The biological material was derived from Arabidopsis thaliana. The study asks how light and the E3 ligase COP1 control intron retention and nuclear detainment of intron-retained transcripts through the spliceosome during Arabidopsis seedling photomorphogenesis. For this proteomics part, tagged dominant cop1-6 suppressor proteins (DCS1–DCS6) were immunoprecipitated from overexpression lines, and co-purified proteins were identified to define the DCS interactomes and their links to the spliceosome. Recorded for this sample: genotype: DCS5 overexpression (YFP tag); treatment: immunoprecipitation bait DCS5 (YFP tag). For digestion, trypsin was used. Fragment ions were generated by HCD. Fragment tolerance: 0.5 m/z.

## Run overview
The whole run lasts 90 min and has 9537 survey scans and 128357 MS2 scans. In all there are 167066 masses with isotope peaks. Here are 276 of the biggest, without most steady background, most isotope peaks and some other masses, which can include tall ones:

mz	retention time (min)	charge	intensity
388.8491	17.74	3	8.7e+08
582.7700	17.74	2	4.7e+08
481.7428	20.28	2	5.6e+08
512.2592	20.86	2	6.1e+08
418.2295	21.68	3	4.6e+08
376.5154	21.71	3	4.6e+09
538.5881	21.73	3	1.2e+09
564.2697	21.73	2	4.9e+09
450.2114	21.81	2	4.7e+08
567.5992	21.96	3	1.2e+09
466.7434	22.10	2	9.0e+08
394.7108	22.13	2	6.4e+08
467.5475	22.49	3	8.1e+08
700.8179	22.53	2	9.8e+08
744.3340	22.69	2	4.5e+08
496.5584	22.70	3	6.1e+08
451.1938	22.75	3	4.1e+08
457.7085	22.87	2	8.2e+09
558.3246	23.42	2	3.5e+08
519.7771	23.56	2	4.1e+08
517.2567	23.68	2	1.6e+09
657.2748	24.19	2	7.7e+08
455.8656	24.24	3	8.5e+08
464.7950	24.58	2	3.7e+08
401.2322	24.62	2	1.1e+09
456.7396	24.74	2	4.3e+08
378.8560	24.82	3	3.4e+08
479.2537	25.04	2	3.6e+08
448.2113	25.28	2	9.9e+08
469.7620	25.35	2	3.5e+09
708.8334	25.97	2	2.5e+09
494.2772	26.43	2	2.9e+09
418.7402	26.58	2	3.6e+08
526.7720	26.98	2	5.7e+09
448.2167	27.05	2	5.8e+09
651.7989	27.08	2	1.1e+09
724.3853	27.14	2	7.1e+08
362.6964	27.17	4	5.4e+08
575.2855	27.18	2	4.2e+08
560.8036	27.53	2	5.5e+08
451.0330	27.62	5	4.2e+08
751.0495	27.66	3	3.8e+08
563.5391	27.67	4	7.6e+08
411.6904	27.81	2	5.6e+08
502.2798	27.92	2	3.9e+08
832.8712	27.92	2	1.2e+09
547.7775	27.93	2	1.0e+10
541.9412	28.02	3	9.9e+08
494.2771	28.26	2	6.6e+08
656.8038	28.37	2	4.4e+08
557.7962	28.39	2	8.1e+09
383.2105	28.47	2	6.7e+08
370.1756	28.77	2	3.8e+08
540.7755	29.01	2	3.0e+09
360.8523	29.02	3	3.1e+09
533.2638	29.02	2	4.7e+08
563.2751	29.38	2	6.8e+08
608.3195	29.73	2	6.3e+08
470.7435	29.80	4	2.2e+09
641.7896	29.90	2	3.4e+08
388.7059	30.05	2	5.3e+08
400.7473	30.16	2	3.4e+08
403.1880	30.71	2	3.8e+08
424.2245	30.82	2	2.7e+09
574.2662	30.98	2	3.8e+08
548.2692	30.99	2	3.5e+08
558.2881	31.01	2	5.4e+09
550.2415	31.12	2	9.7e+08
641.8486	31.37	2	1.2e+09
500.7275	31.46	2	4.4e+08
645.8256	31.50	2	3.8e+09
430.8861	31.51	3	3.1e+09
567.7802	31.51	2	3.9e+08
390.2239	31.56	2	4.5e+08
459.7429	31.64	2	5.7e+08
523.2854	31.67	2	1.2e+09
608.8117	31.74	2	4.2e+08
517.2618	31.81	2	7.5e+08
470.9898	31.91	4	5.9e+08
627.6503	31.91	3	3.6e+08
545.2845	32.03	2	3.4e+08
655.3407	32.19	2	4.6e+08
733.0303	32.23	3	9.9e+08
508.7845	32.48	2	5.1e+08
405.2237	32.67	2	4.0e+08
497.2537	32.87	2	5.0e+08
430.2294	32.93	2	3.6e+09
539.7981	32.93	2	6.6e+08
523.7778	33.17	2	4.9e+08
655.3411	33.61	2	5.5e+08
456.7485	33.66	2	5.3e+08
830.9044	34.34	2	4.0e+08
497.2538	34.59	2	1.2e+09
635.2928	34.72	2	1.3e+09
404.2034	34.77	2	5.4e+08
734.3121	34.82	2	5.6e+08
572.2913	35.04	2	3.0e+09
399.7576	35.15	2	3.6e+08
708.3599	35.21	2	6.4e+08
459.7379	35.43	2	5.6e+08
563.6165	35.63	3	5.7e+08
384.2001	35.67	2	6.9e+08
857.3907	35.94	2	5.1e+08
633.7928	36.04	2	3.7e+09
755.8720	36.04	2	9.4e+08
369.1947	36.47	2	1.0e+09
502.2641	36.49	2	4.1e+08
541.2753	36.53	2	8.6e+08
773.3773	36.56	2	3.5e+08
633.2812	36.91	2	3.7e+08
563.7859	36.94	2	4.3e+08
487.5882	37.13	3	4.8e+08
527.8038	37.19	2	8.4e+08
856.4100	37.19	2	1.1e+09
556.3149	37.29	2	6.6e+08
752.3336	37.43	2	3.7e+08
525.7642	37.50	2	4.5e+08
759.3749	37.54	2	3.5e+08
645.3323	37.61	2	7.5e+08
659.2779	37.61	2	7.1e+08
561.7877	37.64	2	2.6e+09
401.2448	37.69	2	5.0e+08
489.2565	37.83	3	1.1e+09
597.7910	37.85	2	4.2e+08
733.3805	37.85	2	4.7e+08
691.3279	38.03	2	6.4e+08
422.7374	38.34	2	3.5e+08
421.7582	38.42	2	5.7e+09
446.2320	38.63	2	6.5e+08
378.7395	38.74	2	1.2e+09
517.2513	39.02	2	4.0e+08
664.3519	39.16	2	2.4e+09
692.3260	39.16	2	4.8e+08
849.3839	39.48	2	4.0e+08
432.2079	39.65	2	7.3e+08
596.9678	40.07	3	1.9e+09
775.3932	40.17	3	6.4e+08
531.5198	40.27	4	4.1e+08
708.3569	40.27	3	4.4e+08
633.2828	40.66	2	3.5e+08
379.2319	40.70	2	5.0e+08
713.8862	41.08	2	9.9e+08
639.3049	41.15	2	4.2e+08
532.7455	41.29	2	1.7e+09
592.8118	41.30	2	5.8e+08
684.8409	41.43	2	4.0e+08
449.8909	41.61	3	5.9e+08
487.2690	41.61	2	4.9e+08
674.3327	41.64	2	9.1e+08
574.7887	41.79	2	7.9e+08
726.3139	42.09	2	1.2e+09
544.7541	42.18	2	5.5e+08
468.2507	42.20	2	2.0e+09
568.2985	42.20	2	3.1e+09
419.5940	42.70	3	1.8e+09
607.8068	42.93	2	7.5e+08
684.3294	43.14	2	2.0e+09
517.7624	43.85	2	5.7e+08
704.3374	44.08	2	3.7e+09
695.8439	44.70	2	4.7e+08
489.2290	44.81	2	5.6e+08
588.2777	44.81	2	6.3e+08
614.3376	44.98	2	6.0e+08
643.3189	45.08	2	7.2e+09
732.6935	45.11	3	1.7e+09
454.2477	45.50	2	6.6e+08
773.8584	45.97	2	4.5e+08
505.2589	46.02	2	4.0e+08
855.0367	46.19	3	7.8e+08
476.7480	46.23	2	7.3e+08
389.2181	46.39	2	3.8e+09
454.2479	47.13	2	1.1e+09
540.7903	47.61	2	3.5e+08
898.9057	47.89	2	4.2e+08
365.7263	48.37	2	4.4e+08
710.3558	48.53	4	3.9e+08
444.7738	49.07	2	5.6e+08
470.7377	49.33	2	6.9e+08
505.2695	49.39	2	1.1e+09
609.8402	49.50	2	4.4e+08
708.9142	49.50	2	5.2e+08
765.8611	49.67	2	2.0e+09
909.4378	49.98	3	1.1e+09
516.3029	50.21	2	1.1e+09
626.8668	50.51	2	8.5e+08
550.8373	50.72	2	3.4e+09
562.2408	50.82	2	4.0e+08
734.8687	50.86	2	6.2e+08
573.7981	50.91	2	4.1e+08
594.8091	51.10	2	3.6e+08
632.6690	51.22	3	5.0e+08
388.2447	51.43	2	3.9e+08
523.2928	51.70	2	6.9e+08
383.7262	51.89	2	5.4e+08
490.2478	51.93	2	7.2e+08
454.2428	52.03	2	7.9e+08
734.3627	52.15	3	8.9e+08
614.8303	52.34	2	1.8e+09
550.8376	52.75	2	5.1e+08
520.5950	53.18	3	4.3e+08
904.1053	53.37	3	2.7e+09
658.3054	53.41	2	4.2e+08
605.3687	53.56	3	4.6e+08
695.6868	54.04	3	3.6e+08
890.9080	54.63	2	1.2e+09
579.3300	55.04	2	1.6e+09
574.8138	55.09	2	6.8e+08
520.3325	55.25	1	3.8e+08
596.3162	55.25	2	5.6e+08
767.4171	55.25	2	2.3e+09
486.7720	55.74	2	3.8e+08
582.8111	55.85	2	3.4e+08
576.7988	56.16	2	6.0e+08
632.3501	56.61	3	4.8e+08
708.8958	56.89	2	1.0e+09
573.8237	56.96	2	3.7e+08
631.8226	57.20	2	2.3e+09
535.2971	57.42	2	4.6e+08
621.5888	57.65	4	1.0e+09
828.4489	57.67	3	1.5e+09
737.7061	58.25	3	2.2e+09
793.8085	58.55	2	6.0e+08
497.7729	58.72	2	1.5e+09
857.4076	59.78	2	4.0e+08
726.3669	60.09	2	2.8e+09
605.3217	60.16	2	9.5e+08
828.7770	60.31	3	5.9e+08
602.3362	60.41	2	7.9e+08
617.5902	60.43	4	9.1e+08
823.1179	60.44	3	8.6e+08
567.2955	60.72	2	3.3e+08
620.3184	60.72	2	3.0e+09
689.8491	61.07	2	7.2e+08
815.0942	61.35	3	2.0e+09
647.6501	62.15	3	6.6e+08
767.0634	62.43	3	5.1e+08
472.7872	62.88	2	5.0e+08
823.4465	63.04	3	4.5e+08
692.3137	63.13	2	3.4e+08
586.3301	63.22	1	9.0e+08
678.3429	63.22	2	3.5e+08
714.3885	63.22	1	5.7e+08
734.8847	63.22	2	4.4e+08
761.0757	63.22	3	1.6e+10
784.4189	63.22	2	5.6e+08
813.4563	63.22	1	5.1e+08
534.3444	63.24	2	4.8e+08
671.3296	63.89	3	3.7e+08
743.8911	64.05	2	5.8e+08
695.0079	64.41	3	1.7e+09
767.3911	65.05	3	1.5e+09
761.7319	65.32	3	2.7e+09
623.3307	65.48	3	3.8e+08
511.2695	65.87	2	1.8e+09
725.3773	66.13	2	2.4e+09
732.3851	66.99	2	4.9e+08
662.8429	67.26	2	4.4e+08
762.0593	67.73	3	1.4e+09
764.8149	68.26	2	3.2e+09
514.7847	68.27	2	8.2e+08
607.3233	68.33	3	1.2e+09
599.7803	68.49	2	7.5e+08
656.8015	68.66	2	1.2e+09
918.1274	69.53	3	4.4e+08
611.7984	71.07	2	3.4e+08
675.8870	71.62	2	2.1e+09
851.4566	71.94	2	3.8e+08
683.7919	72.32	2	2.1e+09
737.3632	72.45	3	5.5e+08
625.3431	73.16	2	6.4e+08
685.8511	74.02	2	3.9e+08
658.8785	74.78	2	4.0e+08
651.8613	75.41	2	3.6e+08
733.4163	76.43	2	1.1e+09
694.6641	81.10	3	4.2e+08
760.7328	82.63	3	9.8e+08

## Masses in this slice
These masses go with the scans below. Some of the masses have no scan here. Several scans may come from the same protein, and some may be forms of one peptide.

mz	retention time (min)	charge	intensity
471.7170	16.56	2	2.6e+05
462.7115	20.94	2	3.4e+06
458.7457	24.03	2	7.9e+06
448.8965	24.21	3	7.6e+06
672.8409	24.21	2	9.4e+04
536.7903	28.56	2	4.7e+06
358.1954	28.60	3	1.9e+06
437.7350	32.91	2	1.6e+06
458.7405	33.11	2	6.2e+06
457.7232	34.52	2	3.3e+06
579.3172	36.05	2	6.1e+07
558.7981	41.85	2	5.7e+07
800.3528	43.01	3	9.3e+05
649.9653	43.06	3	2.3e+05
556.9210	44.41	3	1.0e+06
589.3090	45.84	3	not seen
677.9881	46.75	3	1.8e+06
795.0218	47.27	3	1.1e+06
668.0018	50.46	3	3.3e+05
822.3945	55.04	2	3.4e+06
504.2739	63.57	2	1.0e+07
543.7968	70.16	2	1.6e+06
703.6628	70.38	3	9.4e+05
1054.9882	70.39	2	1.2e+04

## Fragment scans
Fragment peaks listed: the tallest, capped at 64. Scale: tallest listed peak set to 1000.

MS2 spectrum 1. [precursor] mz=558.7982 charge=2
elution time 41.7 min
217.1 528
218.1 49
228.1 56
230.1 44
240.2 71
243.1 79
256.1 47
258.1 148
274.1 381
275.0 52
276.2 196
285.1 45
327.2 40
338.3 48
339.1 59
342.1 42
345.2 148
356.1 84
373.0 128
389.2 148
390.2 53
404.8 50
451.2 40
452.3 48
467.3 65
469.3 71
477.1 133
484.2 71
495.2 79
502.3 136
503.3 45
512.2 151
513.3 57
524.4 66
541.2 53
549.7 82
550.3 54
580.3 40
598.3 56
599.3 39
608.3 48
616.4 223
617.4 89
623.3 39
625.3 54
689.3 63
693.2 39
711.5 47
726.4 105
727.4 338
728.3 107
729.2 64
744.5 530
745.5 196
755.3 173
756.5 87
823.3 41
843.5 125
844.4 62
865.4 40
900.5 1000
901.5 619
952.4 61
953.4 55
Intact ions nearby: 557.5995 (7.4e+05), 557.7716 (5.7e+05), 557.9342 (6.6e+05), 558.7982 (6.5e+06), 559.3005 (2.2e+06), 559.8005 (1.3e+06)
Possible sequences: {"SEGDLLLNGAK": 0.99}
Source protein: Pectate lyase (At3g09540, A0A654FG30)
Peaks accounted for: 217.1: b2, 218.1: y2, 256.1: b3-H2O, 258.1: y3-NH3, 274.1: b3, 389.2: y4 or b4, 484.2: b5-H2O, 502.3: y5, 503.3: y5 13C, 549.7: parent-H2O++, 711.5: y7-NH3, 843.5: y8, 844.4: y8 13C, 900.5: y9, 901.5: y9 13C

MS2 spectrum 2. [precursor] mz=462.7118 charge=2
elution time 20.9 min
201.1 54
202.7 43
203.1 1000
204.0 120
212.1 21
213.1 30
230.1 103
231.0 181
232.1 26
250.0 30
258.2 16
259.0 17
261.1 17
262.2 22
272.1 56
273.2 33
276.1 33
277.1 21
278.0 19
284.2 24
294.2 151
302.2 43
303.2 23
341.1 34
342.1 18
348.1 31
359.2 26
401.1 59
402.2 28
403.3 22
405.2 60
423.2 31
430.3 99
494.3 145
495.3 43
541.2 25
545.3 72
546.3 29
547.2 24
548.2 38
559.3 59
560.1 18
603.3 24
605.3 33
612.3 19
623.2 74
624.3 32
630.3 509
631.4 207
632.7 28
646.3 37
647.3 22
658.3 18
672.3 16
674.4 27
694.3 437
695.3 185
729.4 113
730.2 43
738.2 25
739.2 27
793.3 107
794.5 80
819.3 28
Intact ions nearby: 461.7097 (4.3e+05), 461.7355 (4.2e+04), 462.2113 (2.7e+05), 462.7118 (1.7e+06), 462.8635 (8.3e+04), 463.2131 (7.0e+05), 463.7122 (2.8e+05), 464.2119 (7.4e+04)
Possible sequences: {"MVAEAEM(ox)K": 0.99}
Source protein: Magnesium protoporphyrin IX methyltransferase, chloroplastic (CHLM, Q9SW18)
Peaks accounted for: 203.1: a2, 213.1: b2-H2O, 231.0: b2, 276.1: y2-H2O, 284.2: b3-H2O, 294.2: y2, 302.2: b3, 405.2: y3-H2O, 423.2: y3, 494.3: y4, 495.3: y4 13C, 603.3: a6, 605.3: y5-H2O, 623.2: y5, 624.3: y5 13C, 694.3: y6, 695.3: y6 13C, 793.3: y7

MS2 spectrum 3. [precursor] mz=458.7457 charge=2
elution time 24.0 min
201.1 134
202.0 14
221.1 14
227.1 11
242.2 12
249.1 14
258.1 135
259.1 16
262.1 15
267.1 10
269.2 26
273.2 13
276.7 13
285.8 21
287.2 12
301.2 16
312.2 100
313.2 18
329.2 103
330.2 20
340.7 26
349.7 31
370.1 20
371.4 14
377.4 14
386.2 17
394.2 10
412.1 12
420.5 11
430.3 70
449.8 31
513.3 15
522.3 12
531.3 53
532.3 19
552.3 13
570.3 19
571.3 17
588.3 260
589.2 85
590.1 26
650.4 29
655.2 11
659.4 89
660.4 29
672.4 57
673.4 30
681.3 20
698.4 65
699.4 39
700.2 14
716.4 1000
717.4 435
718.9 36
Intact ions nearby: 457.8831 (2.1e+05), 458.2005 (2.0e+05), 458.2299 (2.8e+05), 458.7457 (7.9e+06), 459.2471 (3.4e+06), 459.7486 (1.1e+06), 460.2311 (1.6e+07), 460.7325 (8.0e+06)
Possible sequences: {"SIGAGTTPGR": 0.99}
Source protein: Large ribosomal subunit protein uL3c (RPL3A, Q9SKX4)
Peaks accounted for: 201.1: b2, 258.1: b3, 312.2: y3-NH3 or b4-NH3, 329.2: y3 or b4, 430.3: y4, 449.8: parent-H2O++, 531.3: y5, 532.3: y5 13C, 588.3: y6 or b7, 659.4: y7, 660.4: y7 13C, 698.4: y8-H2O, 716.4: y8, 717.4: y8 13C

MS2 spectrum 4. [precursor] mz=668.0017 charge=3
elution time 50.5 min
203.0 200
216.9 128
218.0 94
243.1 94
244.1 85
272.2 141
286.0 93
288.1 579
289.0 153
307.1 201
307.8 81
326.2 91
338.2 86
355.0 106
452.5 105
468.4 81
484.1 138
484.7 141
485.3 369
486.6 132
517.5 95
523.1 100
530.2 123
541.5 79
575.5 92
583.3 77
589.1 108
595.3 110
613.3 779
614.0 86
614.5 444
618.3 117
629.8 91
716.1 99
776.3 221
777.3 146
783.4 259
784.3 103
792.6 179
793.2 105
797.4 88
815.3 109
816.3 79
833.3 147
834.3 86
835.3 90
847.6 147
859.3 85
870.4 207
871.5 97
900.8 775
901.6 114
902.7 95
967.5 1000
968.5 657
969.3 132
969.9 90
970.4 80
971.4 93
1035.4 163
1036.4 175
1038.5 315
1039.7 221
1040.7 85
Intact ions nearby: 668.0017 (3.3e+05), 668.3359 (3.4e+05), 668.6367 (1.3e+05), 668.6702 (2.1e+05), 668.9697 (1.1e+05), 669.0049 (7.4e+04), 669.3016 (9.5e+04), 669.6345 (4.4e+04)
Possible sequences: {"AMSESSENKAPSGLPIDLR": 0.90}
Source protein: Enoyl-[acyl-carrier-protein] reductase [NADH], chloroplastic (MOD1, Q9SLA8)
Peaks accounted for: 203.0: b2, 288.1: y2, 595.3: y5-H2O, 613.3: y5, 783.4: y7, 784.3: y7 13C, 792.6: y15++, 870.4: y8, 871.5: y8 13C, 900.8: y17++, 967.5: y9, 968.5: y9 13C, 1035.4: b10, 1038.5: y10, 1039.7: y10 13C

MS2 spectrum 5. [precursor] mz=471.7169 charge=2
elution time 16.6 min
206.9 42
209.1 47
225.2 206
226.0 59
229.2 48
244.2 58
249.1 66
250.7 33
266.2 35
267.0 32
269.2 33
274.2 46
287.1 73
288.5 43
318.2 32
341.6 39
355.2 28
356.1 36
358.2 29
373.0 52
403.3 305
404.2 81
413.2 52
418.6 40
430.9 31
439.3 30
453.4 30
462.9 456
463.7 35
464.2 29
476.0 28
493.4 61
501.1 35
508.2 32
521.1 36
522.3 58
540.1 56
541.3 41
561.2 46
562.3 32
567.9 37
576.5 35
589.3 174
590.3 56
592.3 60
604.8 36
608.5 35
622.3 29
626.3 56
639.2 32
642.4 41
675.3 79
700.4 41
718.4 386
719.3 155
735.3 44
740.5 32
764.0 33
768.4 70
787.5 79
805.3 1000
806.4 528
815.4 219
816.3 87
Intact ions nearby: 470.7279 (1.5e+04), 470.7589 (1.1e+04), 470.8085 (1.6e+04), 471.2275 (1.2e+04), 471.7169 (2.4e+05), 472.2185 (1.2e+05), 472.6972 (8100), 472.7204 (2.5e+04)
Possible sequences: {"HSEADVER": 0.99}
Source protein: Magnesium protoporphyrin IX methyltransferase, chloroplastic (CHLM, Q9SW18)
Peaks accounted for: 225.2: b2, 403.3: y3, 404.2: y3 13C, 462.9: parent-H2O++, 522.3: b5-H2O, 589.3: y5, 590.3: y5 13C, 639.2: b6, 700.4: y6-H2O, 718.4: y6, 719.3: y6 13C, 768.4: b7, 787.5: y7-H2O, 805.3: y7, 806.4: y7 13C

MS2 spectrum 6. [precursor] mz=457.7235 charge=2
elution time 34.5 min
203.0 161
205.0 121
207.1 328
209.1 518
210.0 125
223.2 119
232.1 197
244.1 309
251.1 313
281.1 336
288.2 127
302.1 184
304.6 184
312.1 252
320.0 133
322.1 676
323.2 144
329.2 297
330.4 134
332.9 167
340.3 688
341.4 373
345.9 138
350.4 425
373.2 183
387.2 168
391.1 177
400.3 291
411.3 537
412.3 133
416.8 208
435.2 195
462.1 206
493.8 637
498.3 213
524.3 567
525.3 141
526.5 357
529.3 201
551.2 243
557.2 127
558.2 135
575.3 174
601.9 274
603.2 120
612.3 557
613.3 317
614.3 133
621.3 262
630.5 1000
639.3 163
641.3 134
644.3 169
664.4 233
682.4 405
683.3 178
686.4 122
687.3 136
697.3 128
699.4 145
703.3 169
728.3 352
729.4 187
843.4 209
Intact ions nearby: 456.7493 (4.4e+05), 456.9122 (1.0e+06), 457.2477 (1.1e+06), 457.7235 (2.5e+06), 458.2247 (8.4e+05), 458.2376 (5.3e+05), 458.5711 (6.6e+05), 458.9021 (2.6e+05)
Possible sequences: {"ADGM(ox)IAHLA": 0.99}
Source protein: Magnesium protoporphyrin IX methyltransferase, chloroplastic (CHLM, Q9SW18)
Peaks accounted for: 203.0: y2, 244.1: b3, 322.1: y3-H2O, 340.3: y3, 373.2: b4-H2O, 391.1: b4, 411.3: y4, 412.3: y4 13C, 524.3: y5, 525.3: y5 13C, 557.2: b6-H2O, 575.3: b6, 728.3: y7, 729.4: y7 13C, 843.4: y8

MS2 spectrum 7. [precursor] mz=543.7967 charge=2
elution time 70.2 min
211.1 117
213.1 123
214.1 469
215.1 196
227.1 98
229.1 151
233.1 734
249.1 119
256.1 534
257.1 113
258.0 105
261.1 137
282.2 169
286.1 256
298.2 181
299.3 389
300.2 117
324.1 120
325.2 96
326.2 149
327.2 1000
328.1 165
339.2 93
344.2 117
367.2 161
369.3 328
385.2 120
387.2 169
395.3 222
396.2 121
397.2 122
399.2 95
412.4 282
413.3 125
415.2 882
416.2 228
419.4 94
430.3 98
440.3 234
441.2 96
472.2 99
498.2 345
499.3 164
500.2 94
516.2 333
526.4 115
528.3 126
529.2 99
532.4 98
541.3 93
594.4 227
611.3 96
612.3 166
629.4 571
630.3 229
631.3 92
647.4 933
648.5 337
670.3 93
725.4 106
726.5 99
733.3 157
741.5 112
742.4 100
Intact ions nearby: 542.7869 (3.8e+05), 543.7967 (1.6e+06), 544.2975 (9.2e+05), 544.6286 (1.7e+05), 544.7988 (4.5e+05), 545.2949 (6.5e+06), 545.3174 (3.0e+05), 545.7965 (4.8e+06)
Possible sequences: {"IAAALPGMETL": 0.99}
Source protein: Ras-related protein RABH1b (RABH1B, O80501) (or a close relative)
Peaks accounted for: 233.1: y2, 256.1: b3, 327.2: b4, 344.2: y3-H2O, 440.3: b5, 441.2: b5 13C, 594.4: b7, 647.4: y6, 648.5: y6 13C, 725.4: b8

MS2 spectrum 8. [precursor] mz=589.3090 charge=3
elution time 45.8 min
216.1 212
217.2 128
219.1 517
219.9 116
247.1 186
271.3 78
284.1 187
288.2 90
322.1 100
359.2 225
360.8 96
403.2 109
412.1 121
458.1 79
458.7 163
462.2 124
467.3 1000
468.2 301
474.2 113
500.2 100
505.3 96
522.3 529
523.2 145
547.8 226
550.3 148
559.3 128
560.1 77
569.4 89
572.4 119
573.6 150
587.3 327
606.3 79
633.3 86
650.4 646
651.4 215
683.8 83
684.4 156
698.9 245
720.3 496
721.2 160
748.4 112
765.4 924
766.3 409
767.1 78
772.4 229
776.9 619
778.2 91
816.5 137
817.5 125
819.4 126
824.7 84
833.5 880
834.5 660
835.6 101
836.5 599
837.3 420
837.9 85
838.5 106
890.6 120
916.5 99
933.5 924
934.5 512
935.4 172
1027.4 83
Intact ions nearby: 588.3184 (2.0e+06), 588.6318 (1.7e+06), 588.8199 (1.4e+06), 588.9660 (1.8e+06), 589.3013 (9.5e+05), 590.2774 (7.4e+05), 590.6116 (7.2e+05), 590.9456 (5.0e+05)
Possible sequences: {"FVSKEEIPADQYALR": 0.99}
Source protein: Thioredoxin family protein (MED24.18, Q940I2)
Peaks accounted for: 219.1: a2, 247.1: b2, 271.3: y2-NH3, 288.2: y2, 359.2: y3, 360.8: b6++, 458.1: y8-H2O++, 462.2: b4, 467.3: y8++, 522.3: y4, 523.2: y4 13C, 559.3: b10++, 650.4: y5, 651.4: y5 13C, 720.3: b6, 721.2: b6 13C, 765.4: y6, 766.3: y6 13C, 819.4: y7-NH3, 833.5: b7, 836.5: y7, 916.5: y8-NH3, 933.5: y8, 934.5: y8 13C

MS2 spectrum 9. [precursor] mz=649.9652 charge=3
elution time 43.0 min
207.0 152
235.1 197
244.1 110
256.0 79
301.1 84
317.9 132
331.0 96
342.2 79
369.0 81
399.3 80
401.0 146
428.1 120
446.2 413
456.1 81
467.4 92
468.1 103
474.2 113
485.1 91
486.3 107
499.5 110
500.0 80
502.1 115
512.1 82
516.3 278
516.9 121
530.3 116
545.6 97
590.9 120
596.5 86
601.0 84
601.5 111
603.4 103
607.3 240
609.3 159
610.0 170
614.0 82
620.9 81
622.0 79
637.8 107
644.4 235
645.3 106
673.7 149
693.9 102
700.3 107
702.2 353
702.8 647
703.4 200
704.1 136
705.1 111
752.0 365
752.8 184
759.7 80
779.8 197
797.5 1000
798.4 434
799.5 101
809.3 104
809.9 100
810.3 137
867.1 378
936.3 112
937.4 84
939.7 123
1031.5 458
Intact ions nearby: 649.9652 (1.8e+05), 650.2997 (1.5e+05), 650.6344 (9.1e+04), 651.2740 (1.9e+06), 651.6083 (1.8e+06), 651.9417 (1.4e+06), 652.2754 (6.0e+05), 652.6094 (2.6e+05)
Possible sequences: {"AGSDDVGEWPHPPTPSGNK": 0.99}
Source protein: Protein-tyrosine-phosphatase MKP1 (MKP1, Q9C5S1)
Peaks accounted for: 301.1: y3-NH3, 331.0: b4, 399.3: y8++, 446.2: b5, 468.1: y9++, 502.1: y5, 516.3: y10++, 603.4: y6, 609.3: y11++, 673.7: y12++ or b13++, 700.3: y7, 702.8: y13++, 752.0: y14++, 797.5: y8, 798.4: y8 13C, 809.3: y15++, 867.1: y16++, 1031.5: y10

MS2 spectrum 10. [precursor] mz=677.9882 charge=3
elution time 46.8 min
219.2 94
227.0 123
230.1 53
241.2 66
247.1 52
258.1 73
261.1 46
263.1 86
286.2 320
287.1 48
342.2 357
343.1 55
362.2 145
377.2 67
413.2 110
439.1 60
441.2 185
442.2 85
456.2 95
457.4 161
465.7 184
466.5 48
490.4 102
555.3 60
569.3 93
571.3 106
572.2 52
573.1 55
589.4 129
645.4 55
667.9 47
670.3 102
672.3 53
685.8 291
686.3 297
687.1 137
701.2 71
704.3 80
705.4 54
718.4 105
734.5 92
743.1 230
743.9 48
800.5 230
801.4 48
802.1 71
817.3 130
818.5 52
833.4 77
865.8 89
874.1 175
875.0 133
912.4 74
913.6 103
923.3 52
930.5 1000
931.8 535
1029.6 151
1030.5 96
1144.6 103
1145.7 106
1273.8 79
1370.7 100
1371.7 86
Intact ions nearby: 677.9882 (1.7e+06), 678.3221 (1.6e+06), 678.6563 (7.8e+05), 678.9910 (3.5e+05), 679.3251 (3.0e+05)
Possible sequences: {"DAVFDNPEDVPEDVKTNK": 0.99}
Source protein: Enoyl-[acyl-carrier-protein] reductase [NADH], chloroplastic (MOD1, Q9SLA8)
Peaks accounted for: 258.1: a3, 261.1: y2, 286.2: b3, 362.2: y3, 465.7: y8++, 490.4: y4, 571.3: y5-H2O, 572.2: y5-H2O 13C, 573.1: y10++, 589.4: y5, 672.3: parent-H2O+++, 685.8: y12++, 704.3: y6, 743.1: y13++, 800.5: y14++, 833.4: y7, 874.1: y15++, 912.4: y8-H2O, 930.5: y8, 1029.6: y9, 1030.5: y9 13C, 1144.6: y10, 1370.7: y12, 1371.7: y12 13C

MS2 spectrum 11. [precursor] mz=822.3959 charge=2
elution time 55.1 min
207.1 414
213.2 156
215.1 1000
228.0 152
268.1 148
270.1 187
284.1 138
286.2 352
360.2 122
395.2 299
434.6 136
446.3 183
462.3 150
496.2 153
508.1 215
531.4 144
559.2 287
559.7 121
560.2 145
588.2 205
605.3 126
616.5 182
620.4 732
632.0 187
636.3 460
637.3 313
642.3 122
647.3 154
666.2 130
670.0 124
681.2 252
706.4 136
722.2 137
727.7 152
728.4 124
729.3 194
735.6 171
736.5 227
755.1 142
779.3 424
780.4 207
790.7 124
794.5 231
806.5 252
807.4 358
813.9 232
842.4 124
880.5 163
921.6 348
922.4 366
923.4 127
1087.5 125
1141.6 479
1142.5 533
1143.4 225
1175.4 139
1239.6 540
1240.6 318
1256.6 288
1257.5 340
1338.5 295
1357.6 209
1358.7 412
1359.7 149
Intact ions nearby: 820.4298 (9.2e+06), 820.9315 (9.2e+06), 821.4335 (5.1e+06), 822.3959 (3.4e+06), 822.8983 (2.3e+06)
Possible sequences: {"TLATDGYDAVQ(deam)IGYR": 0.95}
Source protein: Large ribosomal subunit protein uL3c (RPL3A, Q9SKX4)
Peaks accounted for: 215.1: b2, 268.1: b3-H2O, 286.2: b3, 395.2: y3, 508.1: y4, 559.2: b6, 637.3: y5, 722.2: b7, 736.5: y6, 807.4: y7, 922.4: y8, 923.4: y8 13C, 1142.5: y10, 1143.4: y10 13C, 1257.5: y11, 1358.7: y12, 1359.7: y12 13C

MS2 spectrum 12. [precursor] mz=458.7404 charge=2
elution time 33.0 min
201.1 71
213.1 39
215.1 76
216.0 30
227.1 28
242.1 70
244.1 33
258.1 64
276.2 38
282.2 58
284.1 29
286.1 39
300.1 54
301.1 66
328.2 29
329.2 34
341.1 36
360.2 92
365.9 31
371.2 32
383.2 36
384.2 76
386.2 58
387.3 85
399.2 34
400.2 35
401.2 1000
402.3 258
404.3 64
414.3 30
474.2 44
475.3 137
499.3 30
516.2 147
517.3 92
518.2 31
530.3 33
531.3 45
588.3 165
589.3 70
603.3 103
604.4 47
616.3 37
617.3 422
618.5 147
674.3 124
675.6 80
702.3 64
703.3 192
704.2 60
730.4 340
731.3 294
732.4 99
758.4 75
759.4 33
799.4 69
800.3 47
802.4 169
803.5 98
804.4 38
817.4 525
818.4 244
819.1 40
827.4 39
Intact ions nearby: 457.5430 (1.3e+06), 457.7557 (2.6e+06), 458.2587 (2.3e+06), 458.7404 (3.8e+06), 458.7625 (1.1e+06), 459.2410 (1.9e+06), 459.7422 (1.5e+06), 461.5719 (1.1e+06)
Possible sequences: {"VSLTDPER": 0.99}
Source protein: Magnesium protoporphyrin IX methyltransferase, chloroplastic (CHLM, Q9SW18)
Peaks accounted for: 282.2: b3-H2O, 286.1: y2-H2O, 401.2: y3 or b4, 516.2: y4, 617.3: y5, 618.5: y5 13C, 730.4: y6, 799.4: y7-H2O, 817.4: y7, 818.4: y7 13C

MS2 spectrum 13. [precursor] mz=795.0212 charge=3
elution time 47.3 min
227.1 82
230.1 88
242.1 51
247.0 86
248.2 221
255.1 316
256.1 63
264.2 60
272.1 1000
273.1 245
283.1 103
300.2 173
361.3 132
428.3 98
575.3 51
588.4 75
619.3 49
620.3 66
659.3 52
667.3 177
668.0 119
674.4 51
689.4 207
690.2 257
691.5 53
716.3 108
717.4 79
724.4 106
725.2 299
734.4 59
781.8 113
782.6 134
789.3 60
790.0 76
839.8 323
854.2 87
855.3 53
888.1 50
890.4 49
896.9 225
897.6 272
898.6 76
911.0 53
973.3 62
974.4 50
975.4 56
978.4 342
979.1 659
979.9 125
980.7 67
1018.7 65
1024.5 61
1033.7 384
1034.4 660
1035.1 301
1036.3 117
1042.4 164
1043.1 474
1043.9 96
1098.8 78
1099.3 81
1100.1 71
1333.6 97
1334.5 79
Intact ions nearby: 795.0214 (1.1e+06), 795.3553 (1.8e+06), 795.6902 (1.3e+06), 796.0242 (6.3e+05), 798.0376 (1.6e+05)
Possible sequences: {"WIQYDDDNPSMQREEDITK": 0.99}
Source protein: Ubiquitin carboxyl-terminal hydrolase 6 (UBP6, Q949Y0)
Peaks accounted for: 230.1: y2-H2O, 248.2: y2, 272.1: a2, 300.2: b2, 361.3: y3, 428.3: b3, 575.3: y9++, 588.4: y5-NH3, 667.3: y11++, 674.4: b11-H2O++, 689.4: b5-NH3 or y17-H2O+++, 716.3: y6-H2O, 724.4: y12++, 734.4: y6, 781.8: y13++, 789.3: parent-H2O+++, 839.8: y14++, 890.4: y7, 896.9: y15++, 978.4: y16++, 1018.7: y8, 1033.7: y17-H2O++, 1042.4: y17++, 1099.3: y18++, 1333.6: y11, 1334.5: y11 13C

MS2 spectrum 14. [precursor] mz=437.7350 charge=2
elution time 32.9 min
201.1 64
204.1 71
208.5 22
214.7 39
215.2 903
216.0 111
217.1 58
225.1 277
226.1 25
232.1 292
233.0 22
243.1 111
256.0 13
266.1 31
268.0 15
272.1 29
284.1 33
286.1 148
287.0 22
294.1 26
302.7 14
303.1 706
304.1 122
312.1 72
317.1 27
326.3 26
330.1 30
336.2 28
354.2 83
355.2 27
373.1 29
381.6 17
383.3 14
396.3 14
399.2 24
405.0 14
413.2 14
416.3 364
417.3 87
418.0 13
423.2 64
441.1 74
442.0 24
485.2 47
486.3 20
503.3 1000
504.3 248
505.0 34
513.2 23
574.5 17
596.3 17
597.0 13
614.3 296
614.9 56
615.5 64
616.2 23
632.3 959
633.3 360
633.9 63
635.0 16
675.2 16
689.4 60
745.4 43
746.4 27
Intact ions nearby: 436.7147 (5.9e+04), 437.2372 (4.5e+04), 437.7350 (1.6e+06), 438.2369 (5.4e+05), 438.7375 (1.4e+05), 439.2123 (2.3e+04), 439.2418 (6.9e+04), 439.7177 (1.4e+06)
Possible sequences: {"ELESLAGR": 0.99}
Source protein: Multiple inositol polyphosphate phosphatase 1 (AT9943_LOCUS815, A0A7G2DS08)
Peaks accounted for: 215.2: a2, 225.1: b2-H2O, 232.1: y2, 243.1: b2, 286.1: y3-NH3, 303.1: y3, 354.2: b3-H2O, 355.2: b3-H2O 13C, 373.1: y7++, 416.3: y4, 417.3: y4 13C, 441.1: b4-H2O, 442.0: b4-H2O 13C, 485.2: y5-H2O, 503.3: y5, 504.3: y5 13C, 614.3: y6-H2O, 632.3: y6, 633.3: y6 13C, 745.4: y7, 746.4: y7 13C

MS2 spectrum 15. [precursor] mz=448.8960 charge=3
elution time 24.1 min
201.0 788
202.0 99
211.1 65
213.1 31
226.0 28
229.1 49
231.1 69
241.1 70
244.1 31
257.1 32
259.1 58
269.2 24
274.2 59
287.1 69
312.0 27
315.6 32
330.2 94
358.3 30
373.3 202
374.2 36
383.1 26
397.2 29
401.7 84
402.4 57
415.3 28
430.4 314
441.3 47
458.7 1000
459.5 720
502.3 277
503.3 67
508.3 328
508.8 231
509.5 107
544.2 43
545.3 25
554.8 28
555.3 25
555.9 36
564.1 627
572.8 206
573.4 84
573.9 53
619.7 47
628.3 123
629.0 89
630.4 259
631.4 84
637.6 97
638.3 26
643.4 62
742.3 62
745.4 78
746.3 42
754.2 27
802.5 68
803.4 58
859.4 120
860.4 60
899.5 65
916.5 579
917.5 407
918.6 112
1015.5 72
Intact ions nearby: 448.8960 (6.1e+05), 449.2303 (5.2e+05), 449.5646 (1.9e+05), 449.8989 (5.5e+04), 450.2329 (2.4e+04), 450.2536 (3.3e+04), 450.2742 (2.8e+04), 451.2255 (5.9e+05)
Possible sequences: {"AEEVGGGDKEVVR": 0.99}
Source protein: Magnesium protoporphyrin IX methyltransferase, chloroplastic (CHLM, Q9SW18)
Peaks accounted for: 201.0: b2, 257.1: y2-NH3, 274.2: y2, 330.2: b3, 358.3: b8++, 373.3: y3, 374.2: y3 13C, 401.7: y7++, 430.4: y8++, 458.7: y9++, 502.3: y4, 503.3: y4 13C, 508.3: y10++, 572.8: y11++, 628.3: y12-H2O++, 630.4: y5, 631.4: y5 13C, 637.6: y12++, 745.4: y6, 746.3: y6 13C, 802.5: y7, 859.4: y8, 860.4: y8 13C, 899.5: y9-NH3, 916.5: y9, 917.5: y9 13C, 1015.5: y10

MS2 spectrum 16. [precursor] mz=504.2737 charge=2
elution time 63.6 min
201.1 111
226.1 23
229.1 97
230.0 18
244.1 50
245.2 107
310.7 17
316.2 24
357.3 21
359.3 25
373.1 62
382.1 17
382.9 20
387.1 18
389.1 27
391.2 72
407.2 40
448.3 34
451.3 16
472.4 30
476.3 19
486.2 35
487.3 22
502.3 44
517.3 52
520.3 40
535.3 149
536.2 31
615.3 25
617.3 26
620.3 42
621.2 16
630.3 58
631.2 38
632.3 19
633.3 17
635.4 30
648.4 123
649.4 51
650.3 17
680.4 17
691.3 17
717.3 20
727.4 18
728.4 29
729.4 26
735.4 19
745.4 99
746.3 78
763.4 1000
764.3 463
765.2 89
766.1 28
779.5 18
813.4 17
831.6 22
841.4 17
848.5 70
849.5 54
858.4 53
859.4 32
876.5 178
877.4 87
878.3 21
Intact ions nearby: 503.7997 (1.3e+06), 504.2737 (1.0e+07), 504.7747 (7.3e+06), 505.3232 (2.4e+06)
Possible sequences: {"KDFGSIDIL": 0.99}
Source protein: Enoyl-[acyl-carrier-protein] reductase [NADH], chloroplastic (MOD1, Q9SLA8)
Peaks accounted for: 226.1: b2-H2O, 244.1: b2, 245.2: y2, 391.2: b3, 448.3: b4, 517.3: b5-H2O, 535.3: b5, 536.2: b5 13C, 617.3: y6, 620.3: a6, 630.3: b6-H2O, 648.4: b6, 649.4: b6 13C, 745.4: b7-H2O, 763.4: b7, 848.5: a8, 858.4: b8-H2O, 876.5: b8, 877.4: b8 13C

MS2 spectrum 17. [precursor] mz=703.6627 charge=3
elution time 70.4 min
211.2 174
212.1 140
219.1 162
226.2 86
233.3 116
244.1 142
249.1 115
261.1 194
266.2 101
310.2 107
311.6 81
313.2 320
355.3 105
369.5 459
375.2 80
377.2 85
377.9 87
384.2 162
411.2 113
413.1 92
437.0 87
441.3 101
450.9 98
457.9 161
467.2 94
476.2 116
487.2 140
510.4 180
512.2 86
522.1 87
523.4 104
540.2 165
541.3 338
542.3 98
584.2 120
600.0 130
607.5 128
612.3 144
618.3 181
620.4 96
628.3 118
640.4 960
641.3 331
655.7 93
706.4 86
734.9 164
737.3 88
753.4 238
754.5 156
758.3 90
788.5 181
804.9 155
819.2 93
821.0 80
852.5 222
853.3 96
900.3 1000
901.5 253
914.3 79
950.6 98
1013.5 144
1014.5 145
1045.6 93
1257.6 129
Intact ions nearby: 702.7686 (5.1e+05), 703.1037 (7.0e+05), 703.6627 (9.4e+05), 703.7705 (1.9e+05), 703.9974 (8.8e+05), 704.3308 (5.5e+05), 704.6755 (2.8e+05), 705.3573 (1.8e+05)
Possible sequences: {"AGHFQVPYLEDPNTGVAM(ox)F": 0.99}
Source protein: Thioredoxin family protein (MED24.18, Q940I2)
Peaks accounted for: 266.2: b3, 313.2: y2, 369.5: b7++, 384.2: y3, 450.9: b8++, 540.2: y5, 541.3: b5, 542.3: b5 13C, 612.3: a6, 620.4: b11-H2O++, 640.4: b6, 641.3: y6, 734.9: b13++, 737.3: b7 or y7-H2O, 804.9: b15-H2O++, 852.5: y8, 853.3: y8 13C, 900.3: b8, 1013.5: b9, 1257.6: b11

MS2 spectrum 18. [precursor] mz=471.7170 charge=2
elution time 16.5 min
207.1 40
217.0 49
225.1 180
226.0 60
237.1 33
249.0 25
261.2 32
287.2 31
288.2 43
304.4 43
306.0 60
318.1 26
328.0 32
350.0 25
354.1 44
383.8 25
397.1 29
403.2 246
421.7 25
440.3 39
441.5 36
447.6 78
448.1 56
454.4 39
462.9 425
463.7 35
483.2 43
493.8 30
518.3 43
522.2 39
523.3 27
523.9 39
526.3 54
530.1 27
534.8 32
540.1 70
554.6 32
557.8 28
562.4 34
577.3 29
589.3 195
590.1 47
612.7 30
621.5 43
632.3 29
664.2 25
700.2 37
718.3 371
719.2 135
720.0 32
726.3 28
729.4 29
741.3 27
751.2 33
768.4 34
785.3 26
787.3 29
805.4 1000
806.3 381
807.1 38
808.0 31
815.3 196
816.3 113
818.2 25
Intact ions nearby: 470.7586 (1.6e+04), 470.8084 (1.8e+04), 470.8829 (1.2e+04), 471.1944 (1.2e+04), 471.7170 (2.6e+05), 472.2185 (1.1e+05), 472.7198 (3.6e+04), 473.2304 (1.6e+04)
Same precursor as scan 5 and at about the same time. Shared peaks include that scan's b2, b7, y3, y5, y6 and y7.
Possible sequences: {"HSEADVER": 0.99}
Source protein: Magnesium protoporphyrin IX methyltransferase, chloroplastic (CHLM, Q9SW18)
Peaks accounted for: 207.1: b2-H2O, 225.1: b2, 354.1: b3, 403.2: y3, 462.9: parent-H2O++, 518.3: y4, 522.2: b5-H2O, 540.1: b5, 589.3: y5, 590.1: y5 13C, 718.3: y6, 719.2: y6 13C, 768.4: b7, 787.3: y7-H2O, 805.4: y7, 806.3: y7 13C

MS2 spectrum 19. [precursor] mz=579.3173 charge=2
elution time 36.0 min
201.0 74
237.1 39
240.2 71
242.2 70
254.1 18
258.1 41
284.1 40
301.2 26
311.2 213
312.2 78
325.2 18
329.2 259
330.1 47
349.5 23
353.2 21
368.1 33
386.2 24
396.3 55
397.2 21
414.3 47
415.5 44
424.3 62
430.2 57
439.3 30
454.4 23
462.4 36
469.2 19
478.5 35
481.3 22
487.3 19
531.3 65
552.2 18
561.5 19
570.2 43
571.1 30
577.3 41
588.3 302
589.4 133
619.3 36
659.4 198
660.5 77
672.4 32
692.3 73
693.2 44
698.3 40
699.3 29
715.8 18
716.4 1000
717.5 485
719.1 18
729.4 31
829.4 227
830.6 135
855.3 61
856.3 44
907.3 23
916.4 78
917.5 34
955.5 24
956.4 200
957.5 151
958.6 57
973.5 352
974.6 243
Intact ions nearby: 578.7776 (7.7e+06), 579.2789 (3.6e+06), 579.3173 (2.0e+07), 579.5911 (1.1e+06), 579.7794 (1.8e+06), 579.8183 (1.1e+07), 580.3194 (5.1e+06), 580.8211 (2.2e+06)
Against scan 3, this peptide measures about 241.14 Da heavier. Recurring here: that scan's y4, y5, y7 and y8.
Possible sequences: {"ALGSIGAGTTPGR": 0.99}
Source protein: Large ribosomal subunit protein uL3c (RPL3A, Q9SKX4)
Peaks accounted for: 242.2: b3, 301.2: a4, 311.2: b4-H2O or y3-H2O, 329.2: y3 or b4, 414.3: a5, 424.3: b5-H2O, 430.2: y4, 481.3: b6-H2O, 531.3: y5, 588.3: y6, 589.4: y6 13C, 659.4: y7, 660.5: y7 13C, 698.3: y8-H2O, 716.4: y8, 717.5: y8 13C, 829.4: y9 or b10, 916.4: y10, 917.5: y10 13C, 956.4: y11-NH3, 957.5: y11-NH3 13C, 973.5: y11, 974.6: y11 13C

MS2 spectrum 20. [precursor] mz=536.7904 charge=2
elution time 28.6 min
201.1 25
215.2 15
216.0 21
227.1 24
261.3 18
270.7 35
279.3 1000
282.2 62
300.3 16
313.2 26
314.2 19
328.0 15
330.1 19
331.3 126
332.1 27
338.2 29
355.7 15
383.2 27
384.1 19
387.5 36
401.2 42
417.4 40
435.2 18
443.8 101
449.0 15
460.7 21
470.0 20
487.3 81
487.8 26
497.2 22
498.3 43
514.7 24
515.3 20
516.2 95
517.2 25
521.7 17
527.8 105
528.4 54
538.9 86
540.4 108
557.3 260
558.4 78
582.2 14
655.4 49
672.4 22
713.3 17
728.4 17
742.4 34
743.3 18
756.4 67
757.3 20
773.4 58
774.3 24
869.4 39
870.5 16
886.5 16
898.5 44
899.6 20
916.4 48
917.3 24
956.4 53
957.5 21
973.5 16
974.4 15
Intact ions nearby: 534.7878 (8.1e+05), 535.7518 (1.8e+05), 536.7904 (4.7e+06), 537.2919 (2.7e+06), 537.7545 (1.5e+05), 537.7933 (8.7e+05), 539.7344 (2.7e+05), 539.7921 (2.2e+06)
Possible sequences: {"VSLTDPERR": 0.99}
Source protein: Magnesium protoporphyrin IX methyltransferase, chloroplastic (CHLM, Q9SW18)
Peaks accounted for: 279.3: y4++, 282.2: b3-H2O, 313.2: y2-H2O, 331.3: y2, 383.2: b4-H2O, 401.2: b4, 443.8: y7++, 487.3: y8++, 498.3: b5-H2O, 516.2: b5, 517.2: b5 13C, 527.8: parent-H2O++, 557.3: y4, 558.4: y4 13C, 655.4: y5-NH3, 672.4: y5, 742.4: b7, 743.3: b7 13C, 756.4: y6-NH3, 757.3: y6-NH3 13C, 773.4: y6, 774.3: y6 13C, 869.4: y7-NH3, 898.5: b8, 899.6: b8 13C, 956.4: y8-NH3, 957.5: y8-NH3 13C

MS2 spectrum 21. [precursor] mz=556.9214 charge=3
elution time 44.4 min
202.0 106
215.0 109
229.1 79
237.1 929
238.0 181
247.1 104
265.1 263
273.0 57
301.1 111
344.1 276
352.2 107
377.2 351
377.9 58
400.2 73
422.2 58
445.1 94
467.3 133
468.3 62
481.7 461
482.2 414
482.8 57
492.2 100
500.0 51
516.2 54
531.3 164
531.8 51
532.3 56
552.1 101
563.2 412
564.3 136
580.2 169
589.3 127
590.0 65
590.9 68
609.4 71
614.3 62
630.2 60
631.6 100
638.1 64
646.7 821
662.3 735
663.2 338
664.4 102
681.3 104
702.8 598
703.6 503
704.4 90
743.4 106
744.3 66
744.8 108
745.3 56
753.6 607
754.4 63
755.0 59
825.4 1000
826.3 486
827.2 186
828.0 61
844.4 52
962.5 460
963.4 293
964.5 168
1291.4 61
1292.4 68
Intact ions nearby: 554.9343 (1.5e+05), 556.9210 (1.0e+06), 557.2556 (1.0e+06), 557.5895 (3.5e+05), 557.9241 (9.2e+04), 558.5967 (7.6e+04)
Possible sequences: {"YTIDDVHYVADSDR": 0.99}
Source protein: T10O22.24 (Q9LM23)
Peaks accounted for: 237.1: a2, 265.1: b2, 377.2: y3, 481.7: y8++, 492.2: y4, 531.3: y9++, 563.2: y5, 564.3: y5 13C, 646.7: b11++ or y11++, 662.3: y6, 663.2: y6 13C, 681.3: b12-H2O++, 702.8: y12++, 744.8: y13-NH3++ or y13-H2O++, 753.6: y13++, 825.4: y7, 826.3: y7 13C, 844.4: b7, 962.5: y8, 963.4: y8 13C, 1291.4: y11

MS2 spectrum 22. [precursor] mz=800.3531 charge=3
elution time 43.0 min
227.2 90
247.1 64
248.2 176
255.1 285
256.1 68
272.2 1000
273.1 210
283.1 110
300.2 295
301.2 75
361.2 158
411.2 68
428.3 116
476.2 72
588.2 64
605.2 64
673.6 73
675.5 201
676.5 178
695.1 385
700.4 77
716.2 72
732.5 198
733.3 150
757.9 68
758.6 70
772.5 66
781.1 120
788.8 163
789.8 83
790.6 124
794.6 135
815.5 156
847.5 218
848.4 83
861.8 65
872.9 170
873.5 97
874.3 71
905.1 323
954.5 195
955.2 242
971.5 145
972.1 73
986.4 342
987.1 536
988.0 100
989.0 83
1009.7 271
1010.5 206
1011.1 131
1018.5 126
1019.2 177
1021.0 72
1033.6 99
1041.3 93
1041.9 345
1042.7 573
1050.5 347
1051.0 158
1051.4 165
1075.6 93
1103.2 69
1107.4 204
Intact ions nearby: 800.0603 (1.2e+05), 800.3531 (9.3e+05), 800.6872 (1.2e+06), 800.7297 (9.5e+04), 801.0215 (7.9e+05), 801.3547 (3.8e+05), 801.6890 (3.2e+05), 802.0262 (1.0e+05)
Against scan 13, this peptide measures about 16.00 Da heavier. Recurring here: scan 13's b2, b3, y2, y3 and y8. Shifted by that mass, divided by the ion's charge: scan 13's y11++ to 675.5, y12++ to 732.5, y14++ to 847.5, y15++ to 905.1, y16++ to 986.4.
Possible sequences: {"WIQYDDDNPSM(ox)QREEDITK": 0.99}
Source protein: Ubiquitin carboxyl-terminal hydrolase 6 (UBP6, Q949Y0)
Peaks accounted for: 248.2: y2, 272.2: a2, 300.2: b2, 361.2: y3, 428.3: b3, 476.2: y4, 588.2: y5-NH3, 605.2: y5, 675.5: y11++, 732.5: y12++, 794.6: parent-H2O+++, 847.5: y14++, 873.5: y7-NH3, 905.1: y15++, 986.4: y16++, 1011.1: b16-H2O++, 1018.5: y8, 1050.5: b8 or y17++, 1107.4: y18++

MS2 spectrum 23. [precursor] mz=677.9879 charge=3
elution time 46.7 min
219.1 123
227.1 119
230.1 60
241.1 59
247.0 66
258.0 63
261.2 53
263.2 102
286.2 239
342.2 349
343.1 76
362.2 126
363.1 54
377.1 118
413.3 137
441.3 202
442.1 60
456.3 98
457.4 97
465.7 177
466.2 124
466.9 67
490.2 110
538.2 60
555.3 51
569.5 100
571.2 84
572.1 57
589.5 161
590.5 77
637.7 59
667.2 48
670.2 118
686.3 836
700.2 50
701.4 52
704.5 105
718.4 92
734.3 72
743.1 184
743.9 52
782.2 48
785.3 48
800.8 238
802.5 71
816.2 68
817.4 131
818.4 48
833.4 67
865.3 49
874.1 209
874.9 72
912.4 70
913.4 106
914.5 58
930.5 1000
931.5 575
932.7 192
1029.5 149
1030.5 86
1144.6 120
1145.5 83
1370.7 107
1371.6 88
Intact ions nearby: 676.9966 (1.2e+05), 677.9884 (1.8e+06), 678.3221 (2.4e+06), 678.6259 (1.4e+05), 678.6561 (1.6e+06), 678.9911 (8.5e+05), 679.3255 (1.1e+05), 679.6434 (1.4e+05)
The same precursor as scan 10 and at about the same time. The peaks in common include that scan's y8, y8++, y9, y10, y12, y13++, y14++ and y15++.
Possible sequences: {"DAVFDNPEDVPEDVKTNK": 0.99}
Source protein: Enoyl-[acyl-carrier-protein] reductase [NADH], chloroplastic (MOD1, Q9SLA8)
Peaks accounted for: 261.2: y2, 286.2: b3, 362.2: y3, 465.7: y8++, 490.2: y4, 589.5: y5, 590.5: y5 13C, 686.3: y12++, 704.5: y6, 743.1: y13++, 800.8: y14++, 833.4: y7, 874.1: y15++, 912.4: y8-H2O, 913.4: y8-NH3, 930.5: y8, 931.5: y8 13C, 1029.5: y9, 1030.5: y9 13C, 1144.6: y10, 1145.5: y10 13C, 1370.7: y12, 1371.6: y12 13C

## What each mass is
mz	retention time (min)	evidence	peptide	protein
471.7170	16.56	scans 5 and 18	HSEADVER	CHLM
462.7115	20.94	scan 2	MVAEAEM(ox)K	CHLM
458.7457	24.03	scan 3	SIGAGTTPGR	RPL3A
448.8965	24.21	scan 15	AEEVGGGDKEVVR	CHLM
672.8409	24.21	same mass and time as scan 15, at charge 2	AEEVGGGDKEVVR	CHLM
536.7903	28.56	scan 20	VSLTDPERR	CHLM
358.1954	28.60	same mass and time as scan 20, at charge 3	VSLTDPERR	CHLM
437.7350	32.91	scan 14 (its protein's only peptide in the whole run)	ELESLAGR	Multiple inositol polyphosphate phosphatase 1 (A0A7G2DS08) (rests on one peptide)
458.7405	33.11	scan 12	VSLTDPER	CHLM
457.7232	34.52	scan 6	ADGM(ox)IAHLA	CHLM
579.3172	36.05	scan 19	ALGSIGAGTTPGR	RPL3A
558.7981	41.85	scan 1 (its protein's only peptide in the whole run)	SEGDLLLNGAK	Pectate lyase (A0A654FG30) (rests on one peptide)
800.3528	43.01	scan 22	WIQYDDDNPSM(ox)QREEDITK	UBP6
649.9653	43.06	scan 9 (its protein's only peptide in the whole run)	AGSDDVGEWPHPPTPSGNK	MKP1 (rests on one peptide)
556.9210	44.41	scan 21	YTIDDVHYVADSDR	T10O22.24 (Q9LM23)
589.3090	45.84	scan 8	FVSKEEIPADQYALR	MED24.18
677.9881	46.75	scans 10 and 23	DAVFDNPEDVPEDVKTNK	MOD1
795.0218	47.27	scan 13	WIQYDDDNPSMQREEDITK	UBP6
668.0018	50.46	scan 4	AMSESSENKAPSGLPIDLR	MOD1
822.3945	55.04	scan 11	TLATDGYDAVQ(deam)IGYR	RPL3A
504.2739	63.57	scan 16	KDFGSIDIL	MOD1
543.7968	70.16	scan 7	IAAALPGMETL	RABH1B (or a close relative)
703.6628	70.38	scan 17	AGHFQVPYLEDPNTGVAM(ox)F	MED24.18
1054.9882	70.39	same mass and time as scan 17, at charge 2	AGHFQVPYLEDPNTGVAM(ox)F	MED24.18

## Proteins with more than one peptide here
- Scans 2, 5, 6, 12, 15, 18 and 20: 6 peptides of Magnesium protoporphyrin IX methyltransferase, chloroplastic (CHLM, Q9SW18). These scans cover residues 69-77, 82-94, 178-185, 227-235 and 275-282 of its 312 residues.
- Scans 3, 11 and 19: 3 peptides of Large ribosomal subunit protein uL3c (RPL3A, Q9SKX4). These scans cover residues 94-108 and 197-209 of its 271 residues.
- Scans 4, 10, 16 and 23: 3 peptides of Enoyl-[acyl-carrier-protein] reductase [NADH], chloroplastic (MOD1, Q9SLA8). These scans cover residues 75-93, 165-182 and 201-209 of its 390 residues.
- Scans 8 and 17: 2 peptides of Thioredoxin family protein (MED24.18, Q940I2). These scans cover residues 109-123 and 306-324 of its 339 residues.